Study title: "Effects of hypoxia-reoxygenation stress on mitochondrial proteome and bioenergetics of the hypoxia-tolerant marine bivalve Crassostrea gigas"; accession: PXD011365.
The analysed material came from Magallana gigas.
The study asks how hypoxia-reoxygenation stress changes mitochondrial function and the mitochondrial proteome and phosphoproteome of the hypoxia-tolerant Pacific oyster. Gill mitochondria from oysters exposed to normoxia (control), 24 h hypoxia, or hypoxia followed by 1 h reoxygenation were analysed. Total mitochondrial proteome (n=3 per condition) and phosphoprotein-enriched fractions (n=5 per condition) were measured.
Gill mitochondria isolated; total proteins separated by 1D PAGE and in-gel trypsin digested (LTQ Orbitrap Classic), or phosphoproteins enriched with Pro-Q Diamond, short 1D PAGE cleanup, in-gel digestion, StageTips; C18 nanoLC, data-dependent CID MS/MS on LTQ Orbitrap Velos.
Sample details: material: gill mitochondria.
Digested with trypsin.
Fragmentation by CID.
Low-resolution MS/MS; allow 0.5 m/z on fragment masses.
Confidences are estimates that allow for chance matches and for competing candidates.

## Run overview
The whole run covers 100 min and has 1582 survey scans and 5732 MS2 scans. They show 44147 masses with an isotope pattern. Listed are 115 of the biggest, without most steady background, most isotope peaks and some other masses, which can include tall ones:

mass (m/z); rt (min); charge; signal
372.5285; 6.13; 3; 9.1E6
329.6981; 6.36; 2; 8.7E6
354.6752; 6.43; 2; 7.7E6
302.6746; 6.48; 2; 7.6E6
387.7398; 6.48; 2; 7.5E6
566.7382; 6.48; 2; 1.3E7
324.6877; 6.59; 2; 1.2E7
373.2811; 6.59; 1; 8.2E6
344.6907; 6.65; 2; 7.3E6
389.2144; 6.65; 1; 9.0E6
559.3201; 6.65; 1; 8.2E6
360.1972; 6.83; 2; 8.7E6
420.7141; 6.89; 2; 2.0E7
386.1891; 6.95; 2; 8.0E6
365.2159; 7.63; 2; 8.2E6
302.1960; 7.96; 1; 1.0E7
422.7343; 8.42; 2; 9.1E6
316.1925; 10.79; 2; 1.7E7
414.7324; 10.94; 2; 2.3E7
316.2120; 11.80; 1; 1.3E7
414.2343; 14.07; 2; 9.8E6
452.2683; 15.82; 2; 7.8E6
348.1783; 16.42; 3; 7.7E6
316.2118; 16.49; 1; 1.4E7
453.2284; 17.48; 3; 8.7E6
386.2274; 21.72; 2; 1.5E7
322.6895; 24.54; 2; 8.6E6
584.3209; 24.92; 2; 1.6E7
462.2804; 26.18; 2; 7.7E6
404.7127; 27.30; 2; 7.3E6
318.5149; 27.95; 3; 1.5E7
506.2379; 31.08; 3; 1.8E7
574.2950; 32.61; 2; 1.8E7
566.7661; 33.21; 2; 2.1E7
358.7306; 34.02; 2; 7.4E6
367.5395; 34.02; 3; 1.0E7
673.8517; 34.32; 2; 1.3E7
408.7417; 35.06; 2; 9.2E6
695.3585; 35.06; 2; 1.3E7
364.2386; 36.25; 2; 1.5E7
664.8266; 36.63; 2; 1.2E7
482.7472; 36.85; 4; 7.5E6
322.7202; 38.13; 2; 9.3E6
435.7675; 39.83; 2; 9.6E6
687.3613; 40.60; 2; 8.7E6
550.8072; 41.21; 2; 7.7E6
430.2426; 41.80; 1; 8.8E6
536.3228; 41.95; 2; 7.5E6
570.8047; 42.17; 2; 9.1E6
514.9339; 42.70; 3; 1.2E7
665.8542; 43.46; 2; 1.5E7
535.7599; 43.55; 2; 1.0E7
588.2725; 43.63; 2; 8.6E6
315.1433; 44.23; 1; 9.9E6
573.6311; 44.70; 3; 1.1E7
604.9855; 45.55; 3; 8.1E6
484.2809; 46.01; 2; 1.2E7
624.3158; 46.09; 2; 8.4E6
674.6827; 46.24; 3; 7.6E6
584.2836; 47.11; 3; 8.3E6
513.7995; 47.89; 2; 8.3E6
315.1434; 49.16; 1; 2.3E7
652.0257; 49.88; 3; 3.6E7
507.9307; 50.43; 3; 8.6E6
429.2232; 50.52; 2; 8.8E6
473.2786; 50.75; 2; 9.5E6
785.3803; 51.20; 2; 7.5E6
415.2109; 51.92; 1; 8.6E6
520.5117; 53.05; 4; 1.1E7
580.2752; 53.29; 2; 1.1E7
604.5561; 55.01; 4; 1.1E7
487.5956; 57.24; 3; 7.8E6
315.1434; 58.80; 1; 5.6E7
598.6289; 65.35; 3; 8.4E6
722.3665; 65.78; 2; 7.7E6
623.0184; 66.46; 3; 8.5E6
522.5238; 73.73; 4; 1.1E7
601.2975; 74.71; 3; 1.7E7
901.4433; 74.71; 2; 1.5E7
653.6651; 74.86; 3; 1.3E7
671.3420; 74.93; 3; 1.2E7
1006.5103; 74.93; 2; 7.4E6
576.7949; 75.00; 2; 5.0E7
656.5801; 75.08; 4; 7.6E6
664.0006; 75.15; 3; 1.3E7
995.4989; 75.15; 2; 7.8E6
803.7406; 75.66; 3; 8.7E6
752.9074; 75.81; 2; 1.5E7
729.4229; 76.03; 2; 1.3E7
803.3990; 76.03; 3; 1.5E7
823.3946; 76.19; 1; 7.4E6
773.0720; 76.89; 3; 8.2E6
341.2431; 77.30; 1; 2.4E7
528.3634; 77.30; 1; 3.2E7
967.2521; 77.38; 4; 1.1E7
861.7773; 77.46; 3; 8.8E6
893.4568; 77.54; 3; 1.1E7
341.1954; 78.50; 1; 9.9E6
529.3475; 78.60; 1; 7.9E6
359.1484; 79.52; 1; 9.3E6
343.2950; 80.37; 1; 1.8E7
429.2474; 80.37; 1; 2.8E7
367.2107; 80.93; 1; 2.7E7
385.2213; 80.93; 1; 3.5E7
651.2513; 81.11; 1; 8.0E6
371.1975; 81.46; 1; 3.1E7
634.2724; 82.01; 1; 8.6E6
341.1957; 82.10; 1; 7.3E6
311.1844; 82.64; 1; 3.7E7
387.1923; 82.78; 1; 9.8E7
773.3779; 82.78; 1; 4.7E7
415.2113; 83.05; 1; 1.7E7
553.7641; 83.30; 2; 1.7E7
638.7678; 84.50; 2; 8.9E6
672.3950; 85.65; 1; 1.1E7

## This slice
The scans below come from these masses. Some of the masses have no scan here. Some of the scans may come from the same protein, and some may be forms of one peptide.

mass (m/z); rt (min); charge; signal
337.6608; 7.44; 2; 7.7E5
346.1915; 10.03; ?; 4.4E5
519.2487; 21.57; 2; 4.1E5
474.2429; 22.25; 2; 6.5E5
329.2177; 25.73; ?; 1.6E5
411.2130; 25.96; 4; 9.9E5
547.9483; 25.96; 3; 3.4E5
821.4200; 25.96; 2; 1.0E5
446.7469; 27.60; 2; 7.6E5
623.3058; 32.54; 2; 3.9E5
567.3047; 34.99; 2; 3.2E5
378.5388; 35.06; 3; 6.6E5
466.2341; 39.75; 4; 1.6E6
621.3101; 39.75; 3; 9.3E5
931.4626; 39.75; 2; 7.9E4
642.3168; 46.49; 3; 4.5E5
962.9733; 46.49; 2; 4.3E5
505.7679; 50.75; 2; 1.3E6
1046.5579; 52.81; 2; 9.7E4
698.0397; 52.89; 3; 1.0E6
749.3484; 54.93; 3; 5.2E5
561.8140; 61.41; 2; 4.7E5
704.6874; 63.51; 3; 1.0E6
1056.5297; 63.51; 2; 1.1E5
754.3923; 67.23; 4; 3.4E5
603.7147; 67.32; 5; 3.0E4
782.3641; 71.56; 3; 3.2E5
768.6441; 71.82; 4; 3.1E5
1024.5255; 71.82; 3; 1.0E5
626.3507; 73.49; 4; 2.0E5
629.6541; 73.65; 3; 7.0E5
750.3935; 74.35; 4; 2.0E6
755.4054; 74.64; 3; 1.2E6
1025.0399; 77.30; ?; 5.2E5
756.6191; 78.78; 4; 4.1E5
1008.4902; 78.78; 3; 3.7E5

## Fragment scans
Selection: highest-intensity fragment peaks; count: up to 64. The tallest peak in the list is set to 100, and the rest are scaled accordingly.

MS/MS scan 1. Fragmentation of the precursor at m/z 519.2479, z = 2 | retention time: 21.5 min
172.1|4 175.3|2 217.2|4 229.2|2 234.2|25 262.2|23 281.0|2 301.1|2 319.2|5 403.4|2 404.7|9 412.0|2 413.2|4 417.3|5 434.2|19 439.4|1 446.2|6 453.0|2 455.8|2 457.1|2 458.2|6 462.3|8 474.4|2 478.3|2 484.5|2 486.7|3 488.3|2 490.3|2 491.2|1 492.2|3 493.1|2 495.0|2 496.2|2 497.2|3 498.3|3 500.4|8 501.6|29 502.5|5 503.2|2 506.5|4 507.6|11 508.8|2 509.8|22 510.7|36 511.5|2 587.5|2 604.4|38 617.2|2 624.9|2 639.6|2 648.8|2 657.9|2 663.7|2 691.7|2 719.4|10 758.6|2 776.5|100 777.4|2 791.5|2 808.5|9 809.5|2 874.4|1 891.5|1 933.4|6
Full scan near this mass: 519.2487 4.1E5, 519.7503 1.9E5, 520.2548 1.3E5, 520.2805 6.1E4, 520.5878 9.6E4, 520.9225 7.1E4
Proposed sequence: NFGDPSTATK
Estimated confidence: 99%
Source protein: Integrin alpha first immunoglubulin-like domain-containing protein (A0A8W8MEH1, Magallana gigas)
Assignments: 604.4: y6 | 776.5: y8 | 462.3: y9^2 | 262.2: b2 | 434.2: b4 | 891.5: b9 | 587.5: y6-NH3 | 417.3: b4-NH3 | 234.2: a2 | 719.4: y7 or b7 | 510.7: parent-H2O^2 | 777.4: y8 isotope

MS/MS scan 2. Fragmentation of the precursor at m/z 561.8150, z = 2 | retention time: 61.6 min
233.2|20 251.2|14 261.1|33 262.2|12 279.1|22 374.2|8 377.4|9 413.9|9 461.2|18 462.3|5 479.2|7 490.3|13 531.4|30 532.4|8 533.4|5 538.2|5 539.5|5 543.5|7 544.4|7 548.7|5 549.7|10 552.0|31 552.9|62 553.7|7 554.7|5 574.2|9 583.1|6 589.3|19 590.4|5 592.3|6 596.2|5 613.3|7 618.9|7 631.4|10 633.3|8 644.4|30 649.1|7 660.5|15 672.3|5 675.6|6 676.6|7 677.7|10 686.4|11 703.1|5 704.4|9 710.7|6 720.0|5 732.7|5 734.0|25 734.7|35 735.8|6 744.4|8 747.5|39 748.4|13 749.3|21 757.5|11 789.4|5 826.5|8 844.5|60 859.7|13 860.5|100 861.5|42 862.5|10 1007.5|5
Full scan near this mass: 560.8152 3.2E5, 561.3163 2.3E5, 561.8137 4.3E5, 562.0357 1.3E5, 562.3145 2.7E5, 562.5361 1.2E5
Proposed sequence: IFLSAVIDDK at M+2
Estimated confidence: 90%
Source protein: Multifunctional fusion protein (CGI_10003285, K1RGD1, Magallana gigas)
Assignments: 262.2: y2 | 490.3: y4 | 589.3: y5 | 660.5: y6 | 747.5: y7 | 860.5: y8 | 261.1: b2 | 461.2: b4 | 532.4: b5 | 631.4: b6 | 744.4: b7 | 233.2: a2 | 552.0: parent-H2O^2 | 462.3: b4 isotope | 590.4: y5 isotope | 748.4: y7 isotope | 861.5: y8 isotope

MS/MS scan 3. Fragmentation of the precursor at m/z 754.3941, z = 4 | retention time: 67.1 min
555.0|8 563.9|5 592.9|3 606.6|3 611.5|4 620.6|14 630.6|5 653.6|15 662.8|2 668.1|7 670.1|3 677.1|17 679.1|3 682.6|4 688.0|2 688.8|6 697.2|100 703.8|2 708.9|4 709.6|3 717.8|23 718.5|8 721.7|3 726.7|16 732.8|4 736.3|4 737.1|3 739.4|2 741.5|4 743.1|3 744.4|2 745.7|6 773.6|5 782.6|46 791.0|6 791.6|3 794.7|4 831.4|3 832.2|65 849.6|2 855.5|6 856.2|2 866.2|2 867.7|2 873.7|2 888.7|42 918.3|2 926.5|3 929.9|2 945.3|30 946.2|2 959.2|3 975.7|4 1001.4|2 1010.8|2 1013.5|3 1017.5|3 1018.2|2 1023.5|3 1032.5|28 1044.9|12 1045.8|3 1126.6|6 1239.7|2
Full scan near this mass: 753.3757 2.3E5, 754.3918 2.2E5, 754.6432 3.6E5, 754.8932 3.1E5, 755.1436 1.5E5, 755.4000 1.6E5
Proposed sequence: IKETPDLESIILVEEPSEEM[+15.9949]KELAQK
Estimated confidence: 90%
Source protein: Long-chain-fatty-acid--CoA ligase (CGI_10007209, K1PUL2, Magallana gigas)
Assignments: 653.6: y11^2 | 782.6: y13^2 | 832.2: y14^2 | 888.7: y15^2 | 945.3: y16^2 | 1044.9: y18^2 | 697.2: y18^3 | 926.5: b8 | 1013.5: b9 | 1126.6: b10 | 1239.7: b11 | 620.6: b11^2 | 677.1: b12^2 | 726.7: b13^2

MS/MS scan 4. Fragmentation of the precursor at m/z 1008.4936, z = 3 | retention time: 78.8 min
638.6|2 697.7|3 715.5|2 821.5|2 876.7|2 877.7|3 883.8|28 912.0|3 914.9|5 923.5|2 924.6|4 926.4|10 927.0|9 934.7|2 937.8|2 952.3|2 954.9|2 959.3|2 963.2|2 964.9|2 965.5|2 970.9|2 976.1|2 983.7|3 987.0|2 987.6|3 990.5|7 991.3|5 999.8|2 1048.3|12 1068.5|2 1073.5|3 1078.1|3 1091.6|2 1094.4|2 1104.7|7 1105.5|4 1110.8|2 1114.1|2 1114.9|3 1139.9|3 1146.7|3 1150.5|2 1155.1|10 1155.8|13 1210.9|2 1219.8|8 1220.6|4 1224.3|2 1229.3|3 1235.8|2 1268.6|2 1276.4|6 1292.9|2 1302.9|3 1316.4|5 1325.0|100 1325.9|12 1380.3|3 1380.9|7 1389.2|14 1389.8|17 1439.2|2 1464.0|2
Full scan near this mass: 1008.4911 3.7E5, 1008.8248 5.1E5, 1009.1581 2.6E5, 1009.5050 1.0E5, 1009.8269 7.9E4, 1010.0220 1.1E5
Proposed sequence: FVEPLETLDEVYEEIM[+15.9949]DLLEDPRGR
Estimated confidence: 90%
Source protein: Cytochrome b-c1 complex subunit 2, mitochondrial (A0A8W8MH45, Magallana gigas)
Assignments: 876.7: y14^2 | 926.4: y15^2 | 990.5: y16^2 | 1048.3: y17^2 | 1104.7: y18^2 | 1155.1: y19^2 | 1219.8: y20^2 | 1276.4: y21^2 | 1325.0: y22^2 | 883.8: y22^3 | 1389.2: y23^2 | 715.5: b6 | 1091.6: b18^2

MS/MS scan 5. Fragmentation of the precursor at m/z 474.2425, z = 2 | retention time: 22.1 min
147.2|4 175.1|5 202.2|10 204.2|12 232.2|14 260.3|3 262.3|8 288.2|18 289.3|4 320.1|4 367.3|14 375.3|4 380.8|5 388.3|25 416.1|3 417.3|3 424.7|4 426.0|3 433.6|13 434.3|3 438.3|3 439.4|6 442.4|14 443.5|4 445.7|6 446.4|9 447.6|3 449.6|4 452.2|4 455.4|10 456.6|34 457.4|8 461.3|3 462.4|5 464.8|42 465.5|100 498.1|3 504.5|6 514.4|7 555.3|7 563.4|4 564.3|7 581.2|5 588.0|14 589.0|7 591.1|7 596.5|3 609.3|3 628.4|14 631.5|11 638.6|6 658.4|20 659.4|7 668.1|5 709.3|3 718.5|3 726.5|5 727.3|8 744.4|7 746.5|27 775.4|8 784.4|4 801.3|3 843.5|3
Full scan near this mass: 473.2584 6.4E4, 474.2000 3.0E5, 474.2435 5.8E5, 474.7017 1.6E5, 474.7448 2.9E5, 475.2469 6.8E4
Proposed sequence: no reliable match

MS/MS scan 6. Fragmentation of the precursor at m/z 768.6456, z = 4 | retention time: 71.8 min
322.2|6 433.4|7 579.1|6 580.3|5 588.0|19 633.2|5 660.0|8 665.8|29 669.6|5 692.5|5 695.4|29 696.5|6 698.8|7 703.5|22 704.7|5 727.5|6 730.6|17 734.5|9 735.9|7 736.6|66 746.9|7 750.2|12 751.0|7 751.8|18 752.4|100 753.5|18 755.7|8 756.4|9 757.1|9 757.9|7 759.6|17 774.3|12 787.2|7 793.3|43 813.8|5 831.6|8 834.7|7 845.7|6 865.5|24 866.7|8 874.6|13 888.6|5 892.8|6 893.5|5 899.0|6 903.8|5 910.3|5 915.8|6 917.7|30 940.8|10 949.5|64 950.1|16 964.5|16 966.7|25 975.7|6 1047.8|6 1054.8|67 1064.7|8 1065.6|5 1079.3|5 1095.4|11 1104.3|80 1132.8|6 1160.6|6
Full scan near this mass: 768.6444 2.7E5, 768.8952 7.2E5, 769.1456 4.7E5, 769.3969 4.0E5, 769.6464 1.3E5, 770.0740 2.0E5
Proposed sequence: QLYEALNKYKDTTTDIPIVIGDEEFR
Estimated confidence: 99%
Source protein: Multifunctional fusion protein (CGI_10003285, K1RGD1, Magallana gigas)
Assignments: 322.2: y2 | 695.4: y5 | 865.5: y7 | 964.5: y8 | 588.0: y10^2 | 949.5: b16^2 | 665.8: b17^3 | 1054.8: b18^2 | 703.5: b18^3 | 1104.3: b19^2 | 736.6: b19^3 | 1160.6: b20^2 | 774.3: b20^3 | 793.3: b21^3 | 831.6: b22^3 | 874.6: b23^3 | 917.7: b24^3 | 940.8: b16-H2O^2 | 1095.4: b19-H2O^2 | 734.5: b12^2 or y6-H2O | 752.4: y6 or y13^2 | 696.5: y5 isotope | 866.7: y7 isotope

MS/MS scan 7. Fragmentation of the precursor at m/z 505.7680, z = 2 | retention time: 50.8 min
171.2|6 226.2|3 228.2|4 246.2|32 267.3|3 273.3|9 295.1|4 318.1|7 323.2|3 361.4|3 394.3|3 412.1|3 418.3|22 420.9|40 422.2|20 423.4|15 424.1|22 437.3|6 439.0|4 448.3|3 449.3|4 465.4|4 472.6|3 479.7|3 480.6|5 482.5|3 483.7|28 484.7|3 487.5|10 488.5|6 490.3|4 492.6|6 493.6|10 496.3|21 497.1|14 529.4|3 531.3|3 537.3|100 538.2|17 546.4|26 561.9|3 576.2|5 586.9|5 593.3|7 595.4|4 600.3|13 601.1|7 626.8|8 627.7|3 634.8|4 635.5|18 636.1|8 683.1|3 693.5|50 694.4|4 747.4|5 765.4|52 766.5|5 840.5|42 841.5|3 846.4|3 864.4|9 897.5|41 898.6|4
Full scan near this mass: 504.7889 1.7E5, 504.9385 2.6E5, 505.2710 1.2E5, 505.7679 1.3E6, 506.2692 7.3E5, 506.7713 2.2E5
Proposed sequence: IGFFQGDVK
Estimated confidence: 99%
Source protein: Long-chain-fatty-acid--CoA ligase (CGI_10007209, K1PUL2, Magallana gigas)
Assignments: 246.2: y2 | 361.4: y3 | 418.3: y4 | 546.4: y5 | 693.5: y6 | 840.5: y7 | 420.9: y7^2 | 897.5: y8 | 449.3: y8^2 | 171.2: b2 | 465.4: b4 | 593.3: b5 | 765.4: b7 | 864.4: b8 | 228.2: y2-H2O | 747.4: b7-H2O | 846.4: b8-H2O | 437.3: a4 | 694.4: y6 isotope | 766.5: b7 isotope | 841.5: y7 isotope | 898.6: y8 isotope

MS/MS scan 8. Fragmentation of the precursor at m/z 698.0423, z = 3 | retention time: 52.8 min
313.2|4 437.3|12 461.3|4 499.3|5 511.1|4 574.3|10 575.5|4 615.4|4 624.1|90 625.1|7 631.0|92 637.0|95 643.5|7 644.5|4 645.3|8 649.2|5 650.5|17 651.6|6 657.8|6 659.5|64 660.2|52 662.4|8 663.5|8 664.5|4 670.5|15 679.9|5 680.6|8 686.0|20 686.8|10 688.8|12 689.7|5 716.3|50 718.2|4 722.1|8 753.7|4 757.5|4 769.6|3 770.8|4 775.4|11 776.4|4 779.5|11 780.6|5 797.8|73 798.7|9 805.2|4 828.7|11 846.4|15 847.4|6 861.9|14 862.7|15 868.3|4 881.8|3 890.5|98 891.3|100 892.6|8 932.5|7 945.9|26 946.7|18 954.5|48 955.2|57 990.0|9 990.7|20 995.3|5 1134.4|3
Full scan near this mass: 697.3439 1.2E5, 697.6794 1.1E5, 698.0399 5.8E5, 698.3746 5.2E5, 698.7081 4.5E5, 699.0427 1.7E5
Proposed sequence: LAQGEYIAPEKIENVYVR
Estimated confidence: 99%
Source protein: Long-chain-fatty-acid--CoA ligase (CGI_10007209, K1PUL2, Magallana gigas)
Assignments: 437.3: y3 | 650.5: y5 | 779.5: y6 | 892.6: y7 | 624.1: y10^2 | 659.5: y11^2 | 716.3: y12^2 | 797.8: y13^2 | 861.9: y14^2 | 890.5: y15^2 | 954.5: y16^2 | 637.0: y16^3 | 990.0: y17^2 | 313.2: b3 | 499.3: b5 | 662.4: b6 | 775.4: b7 | 846.4: b8 | 722.1: b13^2 | 828.7: b15^2 | 645.3: b6-NH3 | 757.5: b7-H2O | 651.6: y5 isotope | 776.4: b7 isotope | 780.6: y6 isotope | 847.4: b8 isotope

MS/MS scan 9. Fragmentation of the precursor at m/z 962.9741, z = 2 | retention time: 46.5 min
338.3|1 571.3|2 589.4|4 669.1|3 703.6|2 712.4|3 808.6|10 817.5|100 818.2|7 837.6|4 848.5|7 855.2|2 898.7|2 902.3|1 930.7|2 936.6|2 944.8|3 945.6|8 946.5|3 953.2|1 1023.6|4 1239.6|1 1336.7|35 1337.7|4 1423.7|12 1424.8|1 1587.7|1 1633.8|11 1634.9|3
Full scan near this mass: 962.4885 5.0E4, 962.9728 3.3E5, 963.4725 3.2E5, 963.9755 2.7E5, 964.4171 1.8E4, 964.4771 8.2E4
Proposed sequence: YQPLSPSESVNNSAIYR
Estimated confidence: 99%
Source protein: Multifunctional fusion protein (CGI_10003285, K1RGD1, Magallana gigas)
Assignments: 338.3: y2 | 837.6: y7 | 1023.6: y9 | 1336.7: y12 | 669.1: y12^2 | 1423.7: y13 | 712.4: y13^2 | 1633.8: y15 | 817.5: y15^2 | 589.4: b5 | 1587.7: b15 | 808.6: y15-H2O^2 | 571.3: b5-H2O | 1337.7: y12 isotope | 1424.8: y13 isotope | 1634.9: y15 isotope

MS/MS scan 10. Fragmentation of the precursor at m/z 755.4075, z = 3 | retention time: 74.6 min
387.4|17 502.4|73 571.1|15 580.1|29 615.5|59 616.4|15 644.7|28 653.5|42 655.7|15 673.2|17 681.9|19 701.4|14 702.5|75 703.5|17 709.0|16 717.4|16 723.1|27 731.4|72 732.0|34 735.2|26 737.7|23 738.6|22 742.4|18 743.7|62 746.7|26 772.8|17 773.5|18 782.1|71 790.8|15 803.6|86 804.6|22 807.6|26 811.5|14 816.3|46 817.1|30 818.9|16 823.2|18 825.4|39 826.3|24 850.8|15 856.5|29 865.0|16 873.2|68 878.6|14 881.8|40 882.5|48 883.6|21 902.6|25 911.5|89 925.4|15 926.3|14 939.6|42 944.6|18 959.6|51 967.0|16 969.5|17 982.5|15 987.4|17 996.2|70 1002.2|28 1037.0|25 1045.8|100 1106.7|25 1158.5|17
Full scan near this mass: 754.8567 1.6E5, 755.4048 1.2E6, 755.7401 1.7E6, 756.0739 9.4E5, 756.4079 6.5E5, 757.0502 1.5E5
Proposed sequence: NAFNENKINIFGVTSLDIVR
Estimated confidence: 99%
Source protein: Malate dehydrogenase, mitochondrial (CGI_10015004, K1R4Z3, Magallana gigas)
Assignments: 387.4: y3 | 502.4: y4 | 615.5: y5 | 702.5: y6 | 803.6: y7 | 902.6: y8 | 959.6: y9 | 1106.7: y10 | 967.0: y17^2 | 580.1: b10^2 | 653.5: b11^2 | 681.9: b12^2 | 731.4: b13^2 | 782.1: b14^2 | 825.4: b15^2 | 882.5: b16^2 | 939.6: b17^2 | 996.2: b18^2 | 1045.8: b19^2 | 873.2: b16-H2O^2 | 616.4: y5 isotope | 703.5: y6 isotope | 804.6: y7 isotope

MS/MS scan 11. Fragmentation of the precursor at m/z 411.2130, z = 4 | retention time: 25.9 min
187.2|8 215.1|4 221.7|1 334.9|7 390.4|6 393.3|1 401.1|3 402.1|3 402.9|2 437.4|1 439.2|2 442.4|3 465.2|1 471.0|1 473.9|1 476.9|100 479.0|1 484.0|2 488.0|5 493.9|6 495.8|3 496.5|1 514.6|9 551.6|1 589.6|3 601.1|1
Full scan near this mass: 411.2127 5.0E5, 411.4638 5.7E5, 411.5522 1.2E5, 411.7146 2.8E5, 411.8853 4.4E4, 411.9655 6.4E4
Proposed sequence: TLIHNEEHPEPAVR
Estimated confidence: 99%
Source protein: V-type proton ATPase subunit a (A0A8W8MP18, Magallana gigas)
Assignments: 442.4: y4 | 334.9: y6^2 | 589.6: y10^2 | 476.9: y12^3 | 514.6: y13^3 | 215.1: b2 | 488.0: b8^2 | 187.2: a2

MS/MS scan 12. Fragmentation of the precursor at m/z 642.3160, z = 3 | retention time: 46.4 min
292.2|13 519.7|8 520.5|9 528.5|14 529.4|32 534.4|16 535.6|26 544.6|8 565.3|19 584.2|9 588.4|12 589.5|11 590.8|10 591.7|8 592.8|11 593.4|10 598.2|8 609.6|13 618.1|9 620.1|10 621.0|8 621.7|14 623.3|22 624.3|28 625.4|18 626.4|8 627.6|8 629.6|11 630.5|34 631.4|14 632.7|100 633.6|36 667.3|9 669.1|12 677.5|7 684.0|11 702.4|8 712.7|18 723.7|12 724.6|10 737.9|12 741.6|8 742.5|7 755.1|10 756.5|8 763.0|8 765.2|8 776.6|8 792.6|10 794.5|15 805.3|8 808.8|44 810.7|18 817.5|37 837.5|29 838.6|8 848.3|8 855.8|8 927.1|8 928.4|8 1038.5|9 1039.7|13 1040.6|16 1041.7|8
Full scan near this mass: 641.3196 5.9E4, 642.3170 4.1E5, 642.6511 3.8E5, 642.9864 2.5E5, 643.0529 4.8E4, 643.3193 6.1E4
The same neutral mass as scan 9, in a different charge state and at about the same time. Shared peaks include that scan's y7, y12^2, y13^2 and y15^2.
Proposed sequence: YQPLSPSESVNNSAIYR
Estimated confidence: 90%
Source protein: Multifunctional fusion protein (CGI_10003285, K1RGD1, Magallana gigas)
Assignments: 609.6: y5 | 723.7: y6 | 837.5: y7 | 669.1: y12^2 | 712.7: y13^2 | 817.5: y15^2 | 292.2: b2 | 702.4: b13^2 | 794.5: b15^2 | 808.8: y15-H2O^2 | 756.5: b7-NH3 | 838.6: y7 isotope

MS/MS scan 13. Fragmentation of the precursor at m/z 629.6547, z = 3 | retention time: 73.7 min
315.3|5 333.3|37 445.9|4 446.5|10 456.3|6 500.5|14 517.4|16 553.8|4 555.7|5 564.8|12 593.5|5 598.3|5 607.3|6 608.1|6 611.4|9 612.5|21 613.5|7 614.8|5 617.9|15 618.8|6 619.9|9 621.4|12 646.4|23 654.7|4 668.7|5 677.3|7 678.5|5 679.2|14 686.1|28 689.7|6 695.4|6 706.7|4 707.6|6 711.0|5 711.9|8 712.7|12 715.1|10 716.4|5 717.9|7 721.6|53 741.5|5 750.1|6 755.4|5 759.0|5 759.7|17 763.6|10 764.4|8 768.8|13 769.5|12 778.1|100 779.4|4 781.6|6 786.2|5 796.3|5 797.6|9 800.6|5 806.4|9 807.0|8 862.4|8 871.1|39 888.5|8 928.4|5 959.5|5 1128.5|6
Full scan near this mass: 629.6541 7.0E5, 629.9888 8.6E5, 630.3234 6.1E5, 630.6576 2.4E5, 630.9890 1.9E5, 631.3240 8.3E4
Proposed sequence: HNIDLTSFAELEALGEK
Estimated confidence: 99%
Source protein: Long-chain-fatty-acid--CoA ligase (CGI_10007209, K1PUL2, Magallana gigas)
Assignments: 333.3: y3 | 446.5: y4 | 517.4: y5 | 646.4: y6 | 888.5: y8 | 959.5: y9 | 553.8: y10^2 | 781.6: b7 | 928.4: b8 | 500.5: b9^2 | 564.8: b10^2 | 621.4: b11^2 | 686.1: b12^2 | 721.6: b13^2 | 778.1: b14^2 | 806.4: b15^2 | 871.1: b16^2 | 741.5: y7-H2O | 612.5: b11-H2O^2 | 797.6: b15-H2O^2

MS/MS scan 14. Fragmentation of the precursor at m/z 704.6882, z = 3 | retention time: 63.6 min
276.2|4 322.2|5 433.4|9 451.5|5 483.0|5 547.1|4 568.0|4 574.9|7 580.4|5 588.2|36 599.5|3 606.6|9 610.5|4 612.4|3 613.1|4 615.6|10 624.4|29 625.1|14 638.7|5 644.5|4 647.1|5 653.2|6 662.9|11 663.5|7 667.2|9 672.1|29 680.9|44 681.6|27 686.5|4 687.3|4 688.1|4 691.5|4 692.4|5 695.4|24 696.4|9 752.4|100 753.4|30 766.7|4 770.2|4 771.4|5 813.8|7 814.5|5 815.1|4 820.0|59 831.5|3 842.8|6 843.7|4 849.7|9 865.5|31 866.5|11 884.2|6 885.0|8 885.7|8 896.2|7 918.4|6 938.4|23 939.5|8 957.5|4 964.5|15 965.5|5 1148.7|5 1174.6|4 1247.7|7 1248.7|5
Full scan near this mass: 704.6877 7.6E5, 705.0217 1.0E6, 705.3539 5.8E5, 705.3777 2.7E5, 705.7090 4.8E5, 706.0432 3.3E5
Compared with scan 6, this peptide measures about 959.51 Da lighter. Recurring here: that scan's y2, y5, y7, y8 and y10^2. Moved by the same mass, divided by the ion's charge: scan 6's b18^2 to 574.9 (b10^2 here), b19^2 to 624.4 (b11^2 here), b20^2 to 680.9 (b12^2 here).
Proposed sequence: YKDTTTDIPIVIGDEEFR
Estimated confidence: 99%
Source protein: Multifunctional fusion protein (CGI_10003285, K1RGD1, Magallana gigas)
Assignments: 322.2: y2 | 580.4: y4 | 695.4: y5 | 752.4: y6 | 865.5: y7 | 433.4: y7^2 | 964.5: y8 | 1174.6: y10 | 588.2: y10^2 | 938.4: b8 | 1148.7: b10 | 574.9: b10^2 | 1247.7: b11 | 624.4: b11^2 | 680.9: b12^2 | 831.5: b15^2 | 896.2: b16^2 | 692.4: b6-H2O | 615.6: b11-H2O^2 | 672.1: b12-H2O^2 | 696.4: y5 isotope | 753.4: y6 isotope | 866.5: y7 isotope | 939.5: b8 isotope | 965.5: y8 isotope | 1248.7: b11 isotope

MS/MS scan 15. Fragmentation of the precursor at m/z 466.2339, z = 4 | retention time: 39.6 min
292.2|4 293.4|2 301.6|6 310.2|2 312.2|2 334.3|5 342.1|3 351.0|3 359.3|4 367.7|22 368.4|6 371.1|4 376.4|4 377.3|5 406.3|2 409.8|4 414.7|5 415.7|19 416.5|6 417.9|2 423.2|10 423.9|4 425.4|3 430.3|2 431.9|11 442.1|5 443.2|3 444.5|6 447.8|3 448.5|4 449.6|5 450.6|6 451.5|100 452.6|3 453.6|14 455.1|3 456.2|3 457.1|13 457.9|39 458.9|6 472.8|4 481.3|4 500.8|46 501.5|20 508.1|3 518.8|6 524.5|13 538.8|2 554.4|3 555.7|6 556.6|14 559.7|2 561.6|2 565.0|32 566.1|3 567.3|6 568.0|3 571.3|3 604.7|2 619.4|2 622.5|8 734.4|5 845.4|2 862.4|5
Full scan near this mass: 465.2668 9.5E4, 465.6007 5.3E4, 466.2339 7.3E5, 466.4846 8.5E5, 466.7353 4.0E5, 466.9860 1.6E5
Proposed sequence: YKVNNDQVAFEELHR
Estimated confidence: 99%
Source protein: Cytochrome b-c1 complex subunit 2, mitochondrial (A0A8W8MH45, Magallana gigas)
Assignments: 312.2: y2 | 425.4: y3 | 554.4: y4 | 415.7: y6^2 | 451.5: y7^2 | 500.8: y8^2 | 565.0: y9^2 | 622.5: y10^2 | 453.6: y11^3 | 524.5: y13^3 | 292.2: b2 | 619.4: b5 | 734.4: b6 | 367.7: b6^2 | 862.4: b7 | 431.9: b7^2 | 423.2: b7-NH3^2 or b7-H2O^2

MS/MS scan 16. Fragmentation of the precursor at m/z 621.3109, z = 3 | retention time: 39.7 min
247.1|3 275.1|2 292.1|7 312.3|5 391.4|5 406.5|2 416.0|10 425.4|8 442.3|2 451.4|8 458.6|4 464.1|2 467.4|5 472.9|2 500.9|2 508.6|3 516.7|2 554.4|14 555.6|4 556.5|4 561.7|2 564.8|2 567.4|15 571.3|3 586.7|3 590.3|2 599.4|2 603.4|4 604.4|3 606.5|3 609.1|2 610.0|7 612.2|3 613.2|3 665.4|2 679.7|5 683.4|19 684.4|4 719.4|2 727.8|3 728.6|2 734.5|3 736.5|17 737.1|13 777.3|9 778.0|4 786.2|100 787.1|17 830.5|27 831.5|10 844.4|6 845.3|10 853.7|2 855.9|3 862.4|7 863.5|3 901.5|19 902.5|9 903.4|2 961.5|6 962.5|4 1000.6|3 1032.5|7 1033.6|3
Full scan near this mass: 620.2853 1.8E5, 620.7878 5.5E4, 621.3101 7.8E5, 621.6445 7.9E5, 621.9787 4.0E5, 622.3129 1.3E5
The same neutral mass as scan 15, at another charge and at about the same time. Recurring here: scan 15's b6, b7, y2, y3, y4, y6^2 and y7^2.
Proposed sequence: YKVNNDQVAFEELHR
Estimated confidence: 99%
Source protein: Cytochrome b-c1 complex subunit 2, mitochondrial (A0A8W8MH45, Magallana gigas)
Assignments: 312.3: y2 | 425.4: y3 | 554.4: y4 | 683.4: y5 | 830.5: y6 | 416.0: y6^2 | 901.5: y7 | 451.4: y7^2 | 1000.6: y8 | 736.5: y12^2 | 786.2: y13^2 | 567.4: y14^3 | 391.4: b3 | 734.5: b6 | 862.4: b7 | 961.5: b8 | 719.4: b12^2 | 555.6: y4 isotope | 684.4: y5 isotope | 831.5: y6 isotope | 863.5: b7 isotope | 902.5: y7 isotope | 962.5: b8 isotope

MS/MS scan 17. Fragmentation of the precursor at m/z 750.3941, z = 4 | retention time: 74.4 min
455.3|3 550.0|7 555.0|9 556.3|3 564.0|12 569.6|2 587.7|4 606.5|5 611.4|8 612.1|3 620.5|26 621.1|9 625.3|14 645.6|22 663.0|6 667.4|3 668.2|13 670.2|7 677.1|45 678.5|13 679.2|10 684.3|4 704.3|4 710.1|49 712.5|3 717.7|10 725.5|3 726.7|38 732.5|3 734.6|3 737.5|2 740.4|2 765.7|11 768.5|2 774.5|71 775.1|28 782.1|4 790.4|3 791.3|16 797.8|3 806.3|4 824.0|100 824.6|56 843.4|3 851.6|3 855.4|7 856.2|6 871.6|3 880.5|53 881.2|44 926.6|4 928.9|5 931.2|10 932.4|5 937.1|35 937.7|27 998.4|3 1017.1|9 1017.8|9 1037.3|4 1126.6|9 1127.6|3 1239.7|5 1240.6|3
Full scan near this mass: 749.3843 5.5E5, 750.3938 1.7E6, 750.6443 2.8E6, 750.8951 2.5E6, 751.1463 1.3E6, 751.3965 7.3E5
Against scan 3, this peptide measures about 16.00 Da lighter. The peaks in common include that scan's b8, b10, b11, b11^2, b12^2 and b13^2. Shifted by that mass, divided by the ion's charge: that scan's y11^2 to 645.6, y13^2 to 774.5, y14^2 to 824.0, y15^2 to 880.5, y16^2 to 937.1.
Proposed sequence: IKETPDLESIILVEEPSEEMKELAQK
Estimated confidence: 90%
Source protein: Long-chain-fatty-acid--CoA ligase (CGI_10007209, K1PUL2, Magallana gigas)
Assignments: 645.6: y11^2 | 710.1: y12^2 | 774.5: y13^2 | 824.0: y14^2 | 880.5: y15^2 | 937.1: y16^2 | 625.3: y16^3 | 1037.3: y18^2 | 684.3: b6 | 926.6: b8 | 1126.6: b10 | 564.0: b10^2 | 1239.7: b11 | 620.5: b11^2 | 677.1: b12^2 | 726.7: b13^2 | 791.3: b14^2 | 717.7: b13-H2O^2 | 1127.6: b10 isotope | 1240.6: b11 isotope

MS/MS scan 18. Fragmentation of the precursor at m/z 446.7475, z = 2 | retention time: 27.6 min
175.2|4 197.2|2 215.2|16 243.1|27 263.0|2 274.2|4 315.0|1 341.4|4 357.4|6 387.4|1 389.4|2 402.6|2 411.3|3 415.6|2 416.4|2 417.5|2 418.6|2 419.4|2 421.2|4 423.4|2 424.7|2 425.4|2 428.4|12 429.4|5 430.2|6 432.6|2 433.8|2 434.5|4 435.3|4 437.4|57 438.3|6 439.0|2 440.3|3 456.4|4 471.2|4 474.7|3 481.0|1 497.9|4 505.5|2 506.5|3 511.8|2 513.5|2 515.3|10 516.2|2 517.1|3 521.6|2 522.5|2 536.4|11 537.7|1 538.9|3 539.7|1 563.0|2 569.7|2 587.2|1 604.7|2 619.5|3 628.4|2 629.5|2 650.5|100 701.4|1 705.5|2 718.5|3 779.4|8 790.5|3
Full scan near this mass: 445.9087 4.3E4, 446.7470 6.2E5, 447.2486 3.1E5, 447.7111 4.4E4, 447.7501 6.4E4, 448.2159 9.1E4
Against scan 8, the neutral mass is about 1199.62 Da lighter. Shared peaks include that scan's y3, y5 and y6.
Proposed sequence: IENVYVR
Estimated confidence: 99%
Source protein: Long-chain-fatty-acid--CoA ligase (CGI_10007209, K1PUL2, Magallana gigas)
Assignments: 175.2: y1 | 274.2: y2 | 437.4: y3 | 536.4: y4 | 650.5: y5 | 779.4: y6 | 243.1: b2 | 357.4: b3 | 456.4: b4 | 619.5: b5 | 718.5: b6 | 215.2: a2 | 428.4: a4

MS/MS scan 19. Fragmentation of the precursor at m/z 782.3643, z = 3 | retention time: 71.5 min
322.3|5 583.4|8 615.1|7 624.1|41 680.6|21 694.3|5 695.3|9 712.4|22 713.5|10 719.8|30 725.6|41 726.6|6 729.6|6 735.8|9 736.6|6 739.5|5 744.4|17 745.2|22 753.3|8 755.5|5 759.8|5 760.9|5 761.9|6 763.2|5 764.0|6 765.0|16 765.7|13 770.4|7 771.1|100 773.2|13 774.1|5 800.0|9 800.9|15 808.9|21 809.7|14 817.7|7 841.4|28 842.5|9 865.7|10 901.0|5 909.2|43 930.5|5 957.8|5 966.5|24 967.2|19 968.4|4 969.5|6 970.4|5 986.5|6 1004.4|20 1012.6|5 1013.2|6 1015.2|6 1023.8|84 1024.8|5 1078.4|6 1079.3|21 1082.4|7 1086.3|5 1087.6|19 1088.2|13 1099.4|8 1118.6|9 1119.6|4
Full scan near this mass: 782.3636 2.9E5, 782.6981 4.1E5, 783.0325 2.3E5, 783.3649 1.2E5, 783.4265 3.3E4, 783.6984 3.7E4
Proposed sequence: GNQNDSIQEIKNYEENFFR
Estimated confidence: 99%
Source protein: Dynamin-like GTPase OPA1, mitochondrial (A0A8W8JXI1, Magallana gigas)
Assignments: 322.3: y2 | 583.4: y4 | 712.4: y5 | 841.4: y6 | 1004.4: y7 | 1118.6: y8 | 624.1: y9^2 | 680.6: y10^2 | 745.2: y11^2 | 865.7: y13^2 | 909.2: y14^2 | 966.5: y15^2 | 1023.8: y16^2 | 1087.6: y17^2 | 725.6: y17^3 | 1099.4: b10 | 753.3: b13^2 | 1012.6: b17^2 | 1086.3: b18^2 | 694.3: y5-H2O | 695.3: y5-NH3 | 800.0: y12-H2O^2 | 713.5: y5 isotope | 842.5: y6 isotope | 1119.6: y8 isotope

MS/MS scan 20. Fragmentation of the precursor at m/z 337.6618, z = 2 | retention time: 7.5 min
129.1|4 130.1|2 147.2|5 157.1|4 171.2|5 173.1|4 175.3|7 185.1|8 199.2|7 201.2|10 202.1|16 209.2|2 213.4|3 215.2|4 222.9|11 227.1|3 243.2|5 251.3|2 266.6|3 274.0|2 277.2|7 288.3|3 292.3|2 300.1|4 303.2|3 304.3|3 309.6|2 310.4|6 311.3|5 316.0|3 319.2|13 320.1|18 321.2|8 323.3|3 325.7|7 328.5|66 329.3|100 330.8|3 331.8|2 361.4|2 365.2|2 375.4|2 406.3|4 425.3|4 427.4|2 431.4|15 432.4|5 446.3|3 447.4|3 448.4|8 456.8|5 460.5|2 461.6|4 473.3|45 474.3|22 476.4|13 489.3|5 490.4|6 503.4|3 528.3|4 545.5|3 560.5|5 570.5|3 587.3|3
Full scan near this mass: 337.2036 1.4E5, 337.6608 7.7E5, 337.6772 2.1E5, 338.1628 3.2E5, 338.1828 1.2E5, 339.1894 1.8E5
Proposed sequence: no peptide assigned

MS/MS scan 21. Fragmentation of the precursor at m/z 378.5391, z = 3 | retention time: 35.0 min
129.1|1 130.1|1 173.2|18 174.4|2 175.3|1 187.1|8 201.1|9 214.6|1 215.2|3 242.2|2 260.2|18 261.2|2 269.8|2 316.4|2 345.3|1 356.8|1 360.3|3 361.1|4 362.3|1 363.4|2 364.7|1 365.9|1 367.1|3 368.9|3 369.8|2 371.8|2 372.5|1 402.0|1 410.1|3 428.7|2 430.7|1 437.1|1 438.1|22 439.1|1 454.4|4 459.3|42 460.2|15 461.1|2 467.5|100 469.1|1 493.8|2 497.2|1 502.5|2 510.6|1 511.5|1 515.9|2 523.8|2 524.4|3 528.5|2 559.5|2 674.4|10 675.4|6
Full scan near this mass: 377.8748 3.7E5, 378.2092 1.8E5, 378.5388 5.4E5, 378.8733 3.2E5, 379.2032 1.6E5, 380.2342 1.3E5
Proposed sequence: SLDSVEKDLK
Estimated confidence: 99%
Source protein: Oligomycin sensitivity conferral protein (A0A8W8J504, Magallana gigas)
Assignments: 260.2: y2 | 410.1: y7^2 | 467.5: y8^2 | 201.1: b2 | 438.1: b8^2 | 428.7: b8-H2O^2 | 173.2: a2

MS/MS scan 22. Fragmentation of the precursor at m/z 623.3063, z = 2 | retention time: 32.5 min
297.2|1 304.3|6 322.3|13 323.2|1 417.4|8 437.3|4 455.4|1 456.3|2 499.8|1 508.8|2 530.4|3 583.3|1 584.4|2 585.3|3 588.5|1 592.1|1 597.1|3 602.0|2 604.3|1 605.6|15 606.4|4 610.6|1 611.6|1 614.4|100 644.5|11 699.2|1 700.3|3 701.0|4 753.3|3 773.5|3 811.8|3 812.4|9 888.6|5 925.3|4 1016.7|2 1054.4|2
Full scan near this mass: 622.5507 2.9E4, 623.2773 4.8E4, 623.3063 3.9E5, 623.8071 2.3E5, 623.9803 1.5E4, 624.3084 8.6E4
Proposed sequence: QTQDENLLER
Estimated confidence: 99%
Source protein: Nidogen-1 (A0A8W8IDE4, Magallana gigas)
Assignments: 304.3: y2 | 417.4: y3 | 530.4: y4 | 644.5: y5 | 773.5: y6 | 888.6: y7 | 456.3: b4-NH3 | 585.3: b5-NH3 | 812.4: b7-NH3 | 614.4: parent-H2O^2

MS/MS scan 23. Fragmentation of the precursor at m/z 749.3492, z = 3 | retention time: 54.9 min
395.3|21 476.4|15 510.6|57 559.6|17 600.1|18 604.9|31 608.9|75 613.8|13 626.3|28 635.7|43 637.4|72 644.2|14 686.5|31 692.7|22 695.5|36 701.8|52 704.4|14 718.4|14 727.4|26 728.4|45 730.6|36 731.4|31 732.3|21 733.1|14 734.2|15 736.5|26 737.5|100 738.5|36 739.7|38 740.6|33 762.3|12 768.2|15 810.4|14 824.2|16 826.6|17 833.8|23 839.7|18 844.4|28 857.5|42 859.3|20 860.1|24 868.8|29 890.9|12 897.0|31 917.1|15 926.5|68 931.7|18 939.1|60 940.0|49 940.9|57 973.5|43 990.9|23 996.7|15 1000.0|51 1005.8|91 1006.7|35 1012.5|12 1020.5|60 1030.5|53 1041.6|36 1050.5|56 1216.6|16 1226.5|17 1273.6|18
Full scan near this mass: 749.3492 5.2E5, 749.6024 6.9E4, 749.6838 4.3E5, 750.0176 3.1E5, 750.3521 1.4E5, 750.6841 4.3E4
Proposed sequence: EHTIYTVEGPVYEM[+15.9949]ADFTK
Estimated confidence: 99%
Source protein: Cytochrome b-c1 complex subunit 2, mitochondrial (A0A8W8MH45, Magallana gigas)
Assignments: 395.3: y3 | 728.4: y6 | 857.5: y7 | 1020.5: y8 | 1216.6: y10 | 608.9: y10^2 | 1273.6: y11 | 637.4: y11^2 | 701.8: y12^2 | 644.2: b5 | 844.4: b7 | 973.5: b8 | 1030.5: b9 | 613.8: b11^2 | 695.5: b12^2 | 833.8: b14^2 | 868.8: b15^2 | 926.5: b16^2 | 1000.0: b17^2 | 1050.5: b18^2 | 626.3: b5-H2O | 727.4: b6-H2O | 1012.5: b9-H2O | 860.1: b15-H2O^2 | 990.9: y17^2 or b17-H2O^2

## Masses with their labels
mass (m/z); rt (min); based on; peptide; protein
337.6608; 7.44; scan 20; unassigned; -
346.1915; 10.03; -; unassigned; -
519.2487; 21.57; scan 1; NFGDPSTATK; Integrin alpha first immunoglubulin-like domain-containing protein (A0A8W8MEH1)
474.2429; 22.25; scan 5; unassigned; -
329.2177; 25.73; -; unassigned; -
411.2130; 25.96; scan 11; TLIHNEEHPEPAVR; V-type proton ATPase subunit a (A0A8W8MP18)
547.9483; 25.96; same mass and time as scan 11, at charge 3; TLIHNEEHPEPAVR; V-type proton ATPase subunit a (A0A8W8MP18)
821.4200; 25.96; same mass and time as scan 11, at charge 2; TLIHNEEHPEPAVR; V-type proton ATPase subunit a (A0A8W8MP18)
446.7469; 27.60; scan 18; IENVYVR; Long-chain-fatty-acid--CoA ligase (K1PUL2)
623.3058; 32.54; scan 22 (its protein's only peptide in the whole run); QTQDENLLER; Nidogen-1 (A0A8W8IDE4) (rests on one peptide)
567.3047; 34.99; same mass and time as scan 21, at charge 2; SLDSVEKDLK; Oligomycin sensitivity conferral protein (A0A8W8J504)
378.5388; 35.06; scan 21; SLDSVEKDLK; Oligomycin sensitivity conferral protein (A0A8W8J504)
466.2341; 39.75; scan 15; YKVNNDQVAFEELHR; Cytochrome b-c1 complex subunit 2, mitochondrial (A0A8W8MH45)
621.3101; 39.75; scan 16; YKVNNDQVAFEELHR; Cytochrome b-c1 complex subunit 2, mitochondrial (A0A8W8MH45)
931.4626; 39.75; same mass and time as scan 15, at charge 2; YKVNNDQVAFEELHR; Cytochrome b-c1 complex subunit 2, mitochondrial (A0A8W8MH45)
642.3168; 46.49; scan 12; YQPLSPSESVNNSAIYR; Multifunctional fusion protein (K1RGD1)
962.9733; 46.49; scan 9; YQPLSPSESVNNSAIYR; Multifunctional fusion protein (K1RGD1)
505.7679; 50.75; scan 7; IGFFQGDVK; Long-chain-fatty-acid--CoA ligase (K1PUL2)
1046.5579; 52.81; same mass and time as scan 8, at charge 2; LAQGEYIAPEKIENVYVR; Long-chain-fatty-acid--CoA ligase (K1PUL2)
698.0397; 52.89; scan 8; LAQGEYIAPEKIENVYVR; Long-chain-fatty-acid--CoA ligase (K1PUL2)
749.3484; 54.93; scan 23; EHTIYTVEGPVYEM[+15.9949]ADFTK; Cytochrome b-c1 complex subunit 2, mitochondrial (A0A8W8MH45)
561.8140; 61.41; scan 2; IFLSAVIDDK at M+2; Multifunctional fusion protein (K1RGD1)
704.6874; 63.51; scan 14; YKDTTTDIPIVIGDEEFR; Multifunctional fusion protein (K1RGD1)
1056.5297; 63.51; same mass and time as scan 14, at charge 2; YKDTTTDIPIVIGDEEFR; Multifunctional fusion protein (K1RGD1)
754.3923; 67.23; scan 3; IKETPDLESIILVEEPSEEM[+15.9949]KELAQK; Long-chain-fatty-acid--CoA ligase (K1PUL2)
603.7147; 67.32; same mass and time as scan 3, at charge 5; IKETPDLESIILVEEPSEEM[+15.9949]KELAQK; Long-chain-fatty-acid--CoA ligase (K1PUL2)
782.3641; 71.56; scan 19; GNQNDSIQEIKNYEENFFR; Dynamin-like GTPase OPA1, mitochondrial (A0A8W8JXI1)
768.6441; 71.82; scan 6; QLYEALNKYKDTTTDIPIVIGDEEFR; Multifunctional fusion protein (K1RGD1)
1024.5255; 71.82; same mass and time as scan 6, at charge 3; QLYEALNKYKDTTTDIPIVIGDEEFR; Multifunctional fusion protein (K1RGD1)
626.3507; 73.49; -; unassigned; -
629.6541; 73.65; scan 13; HNIDLTSFAELEALGEK; Long-chain-fatty-acid--CoA ligase (K1PUL2)
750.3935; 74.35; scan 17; IKETPDLESIILVEEPSEEMKELAQK; Long-chain-fatty-acid--CoA ligase (K1PUL2)
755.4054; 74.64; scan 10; NAFNENKINIFGVTSLDIVR; Malate dehydrogenase, mitochondrial (K1R4Z3)
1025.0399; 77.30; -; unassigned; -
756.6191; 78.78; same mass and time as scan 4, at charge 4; FVEPLETLDEVYEEIM[+15.9949]DLLEDPRGR; Cytochrome b-c1 complex subunit 2, mitochondrial (A0A8W8MH45)
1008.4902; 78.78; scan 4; FVEPLETLDEVYEEIM[+15.9949]DLLEDPRGR; Cytochrome b-c1 complex subunit 2, mitochondrial (A0A8W8MH45)

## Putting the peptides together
- Scans 2, 6, 9, 12 and 14: 4 peptides of Multifunctional fusion protein (CGI_10003285, K1RGD1, Magallana gigas). These scans cover residues 54-79, 188-204 and 391-400 of its 568 residues.
- Scans 3, 7, 8, 13, 17 and 18: 5 peptides of Long-chain-fatty-acid--CoA ligase (CGI_10007209, K1PUL2, Magallana gigas). These scans cover residues 306-348, 433-441 and 656-673 of its 865 residues.
- Scans 4, 15, 16 and 23: 3 peptides of Cytochrome b-c1 complex subunit 2, mitochondrial (A0A8W8MH45, Magallana gigas). These scans cover residues 112-130, 160-174 and 228-252 of its 484 residues.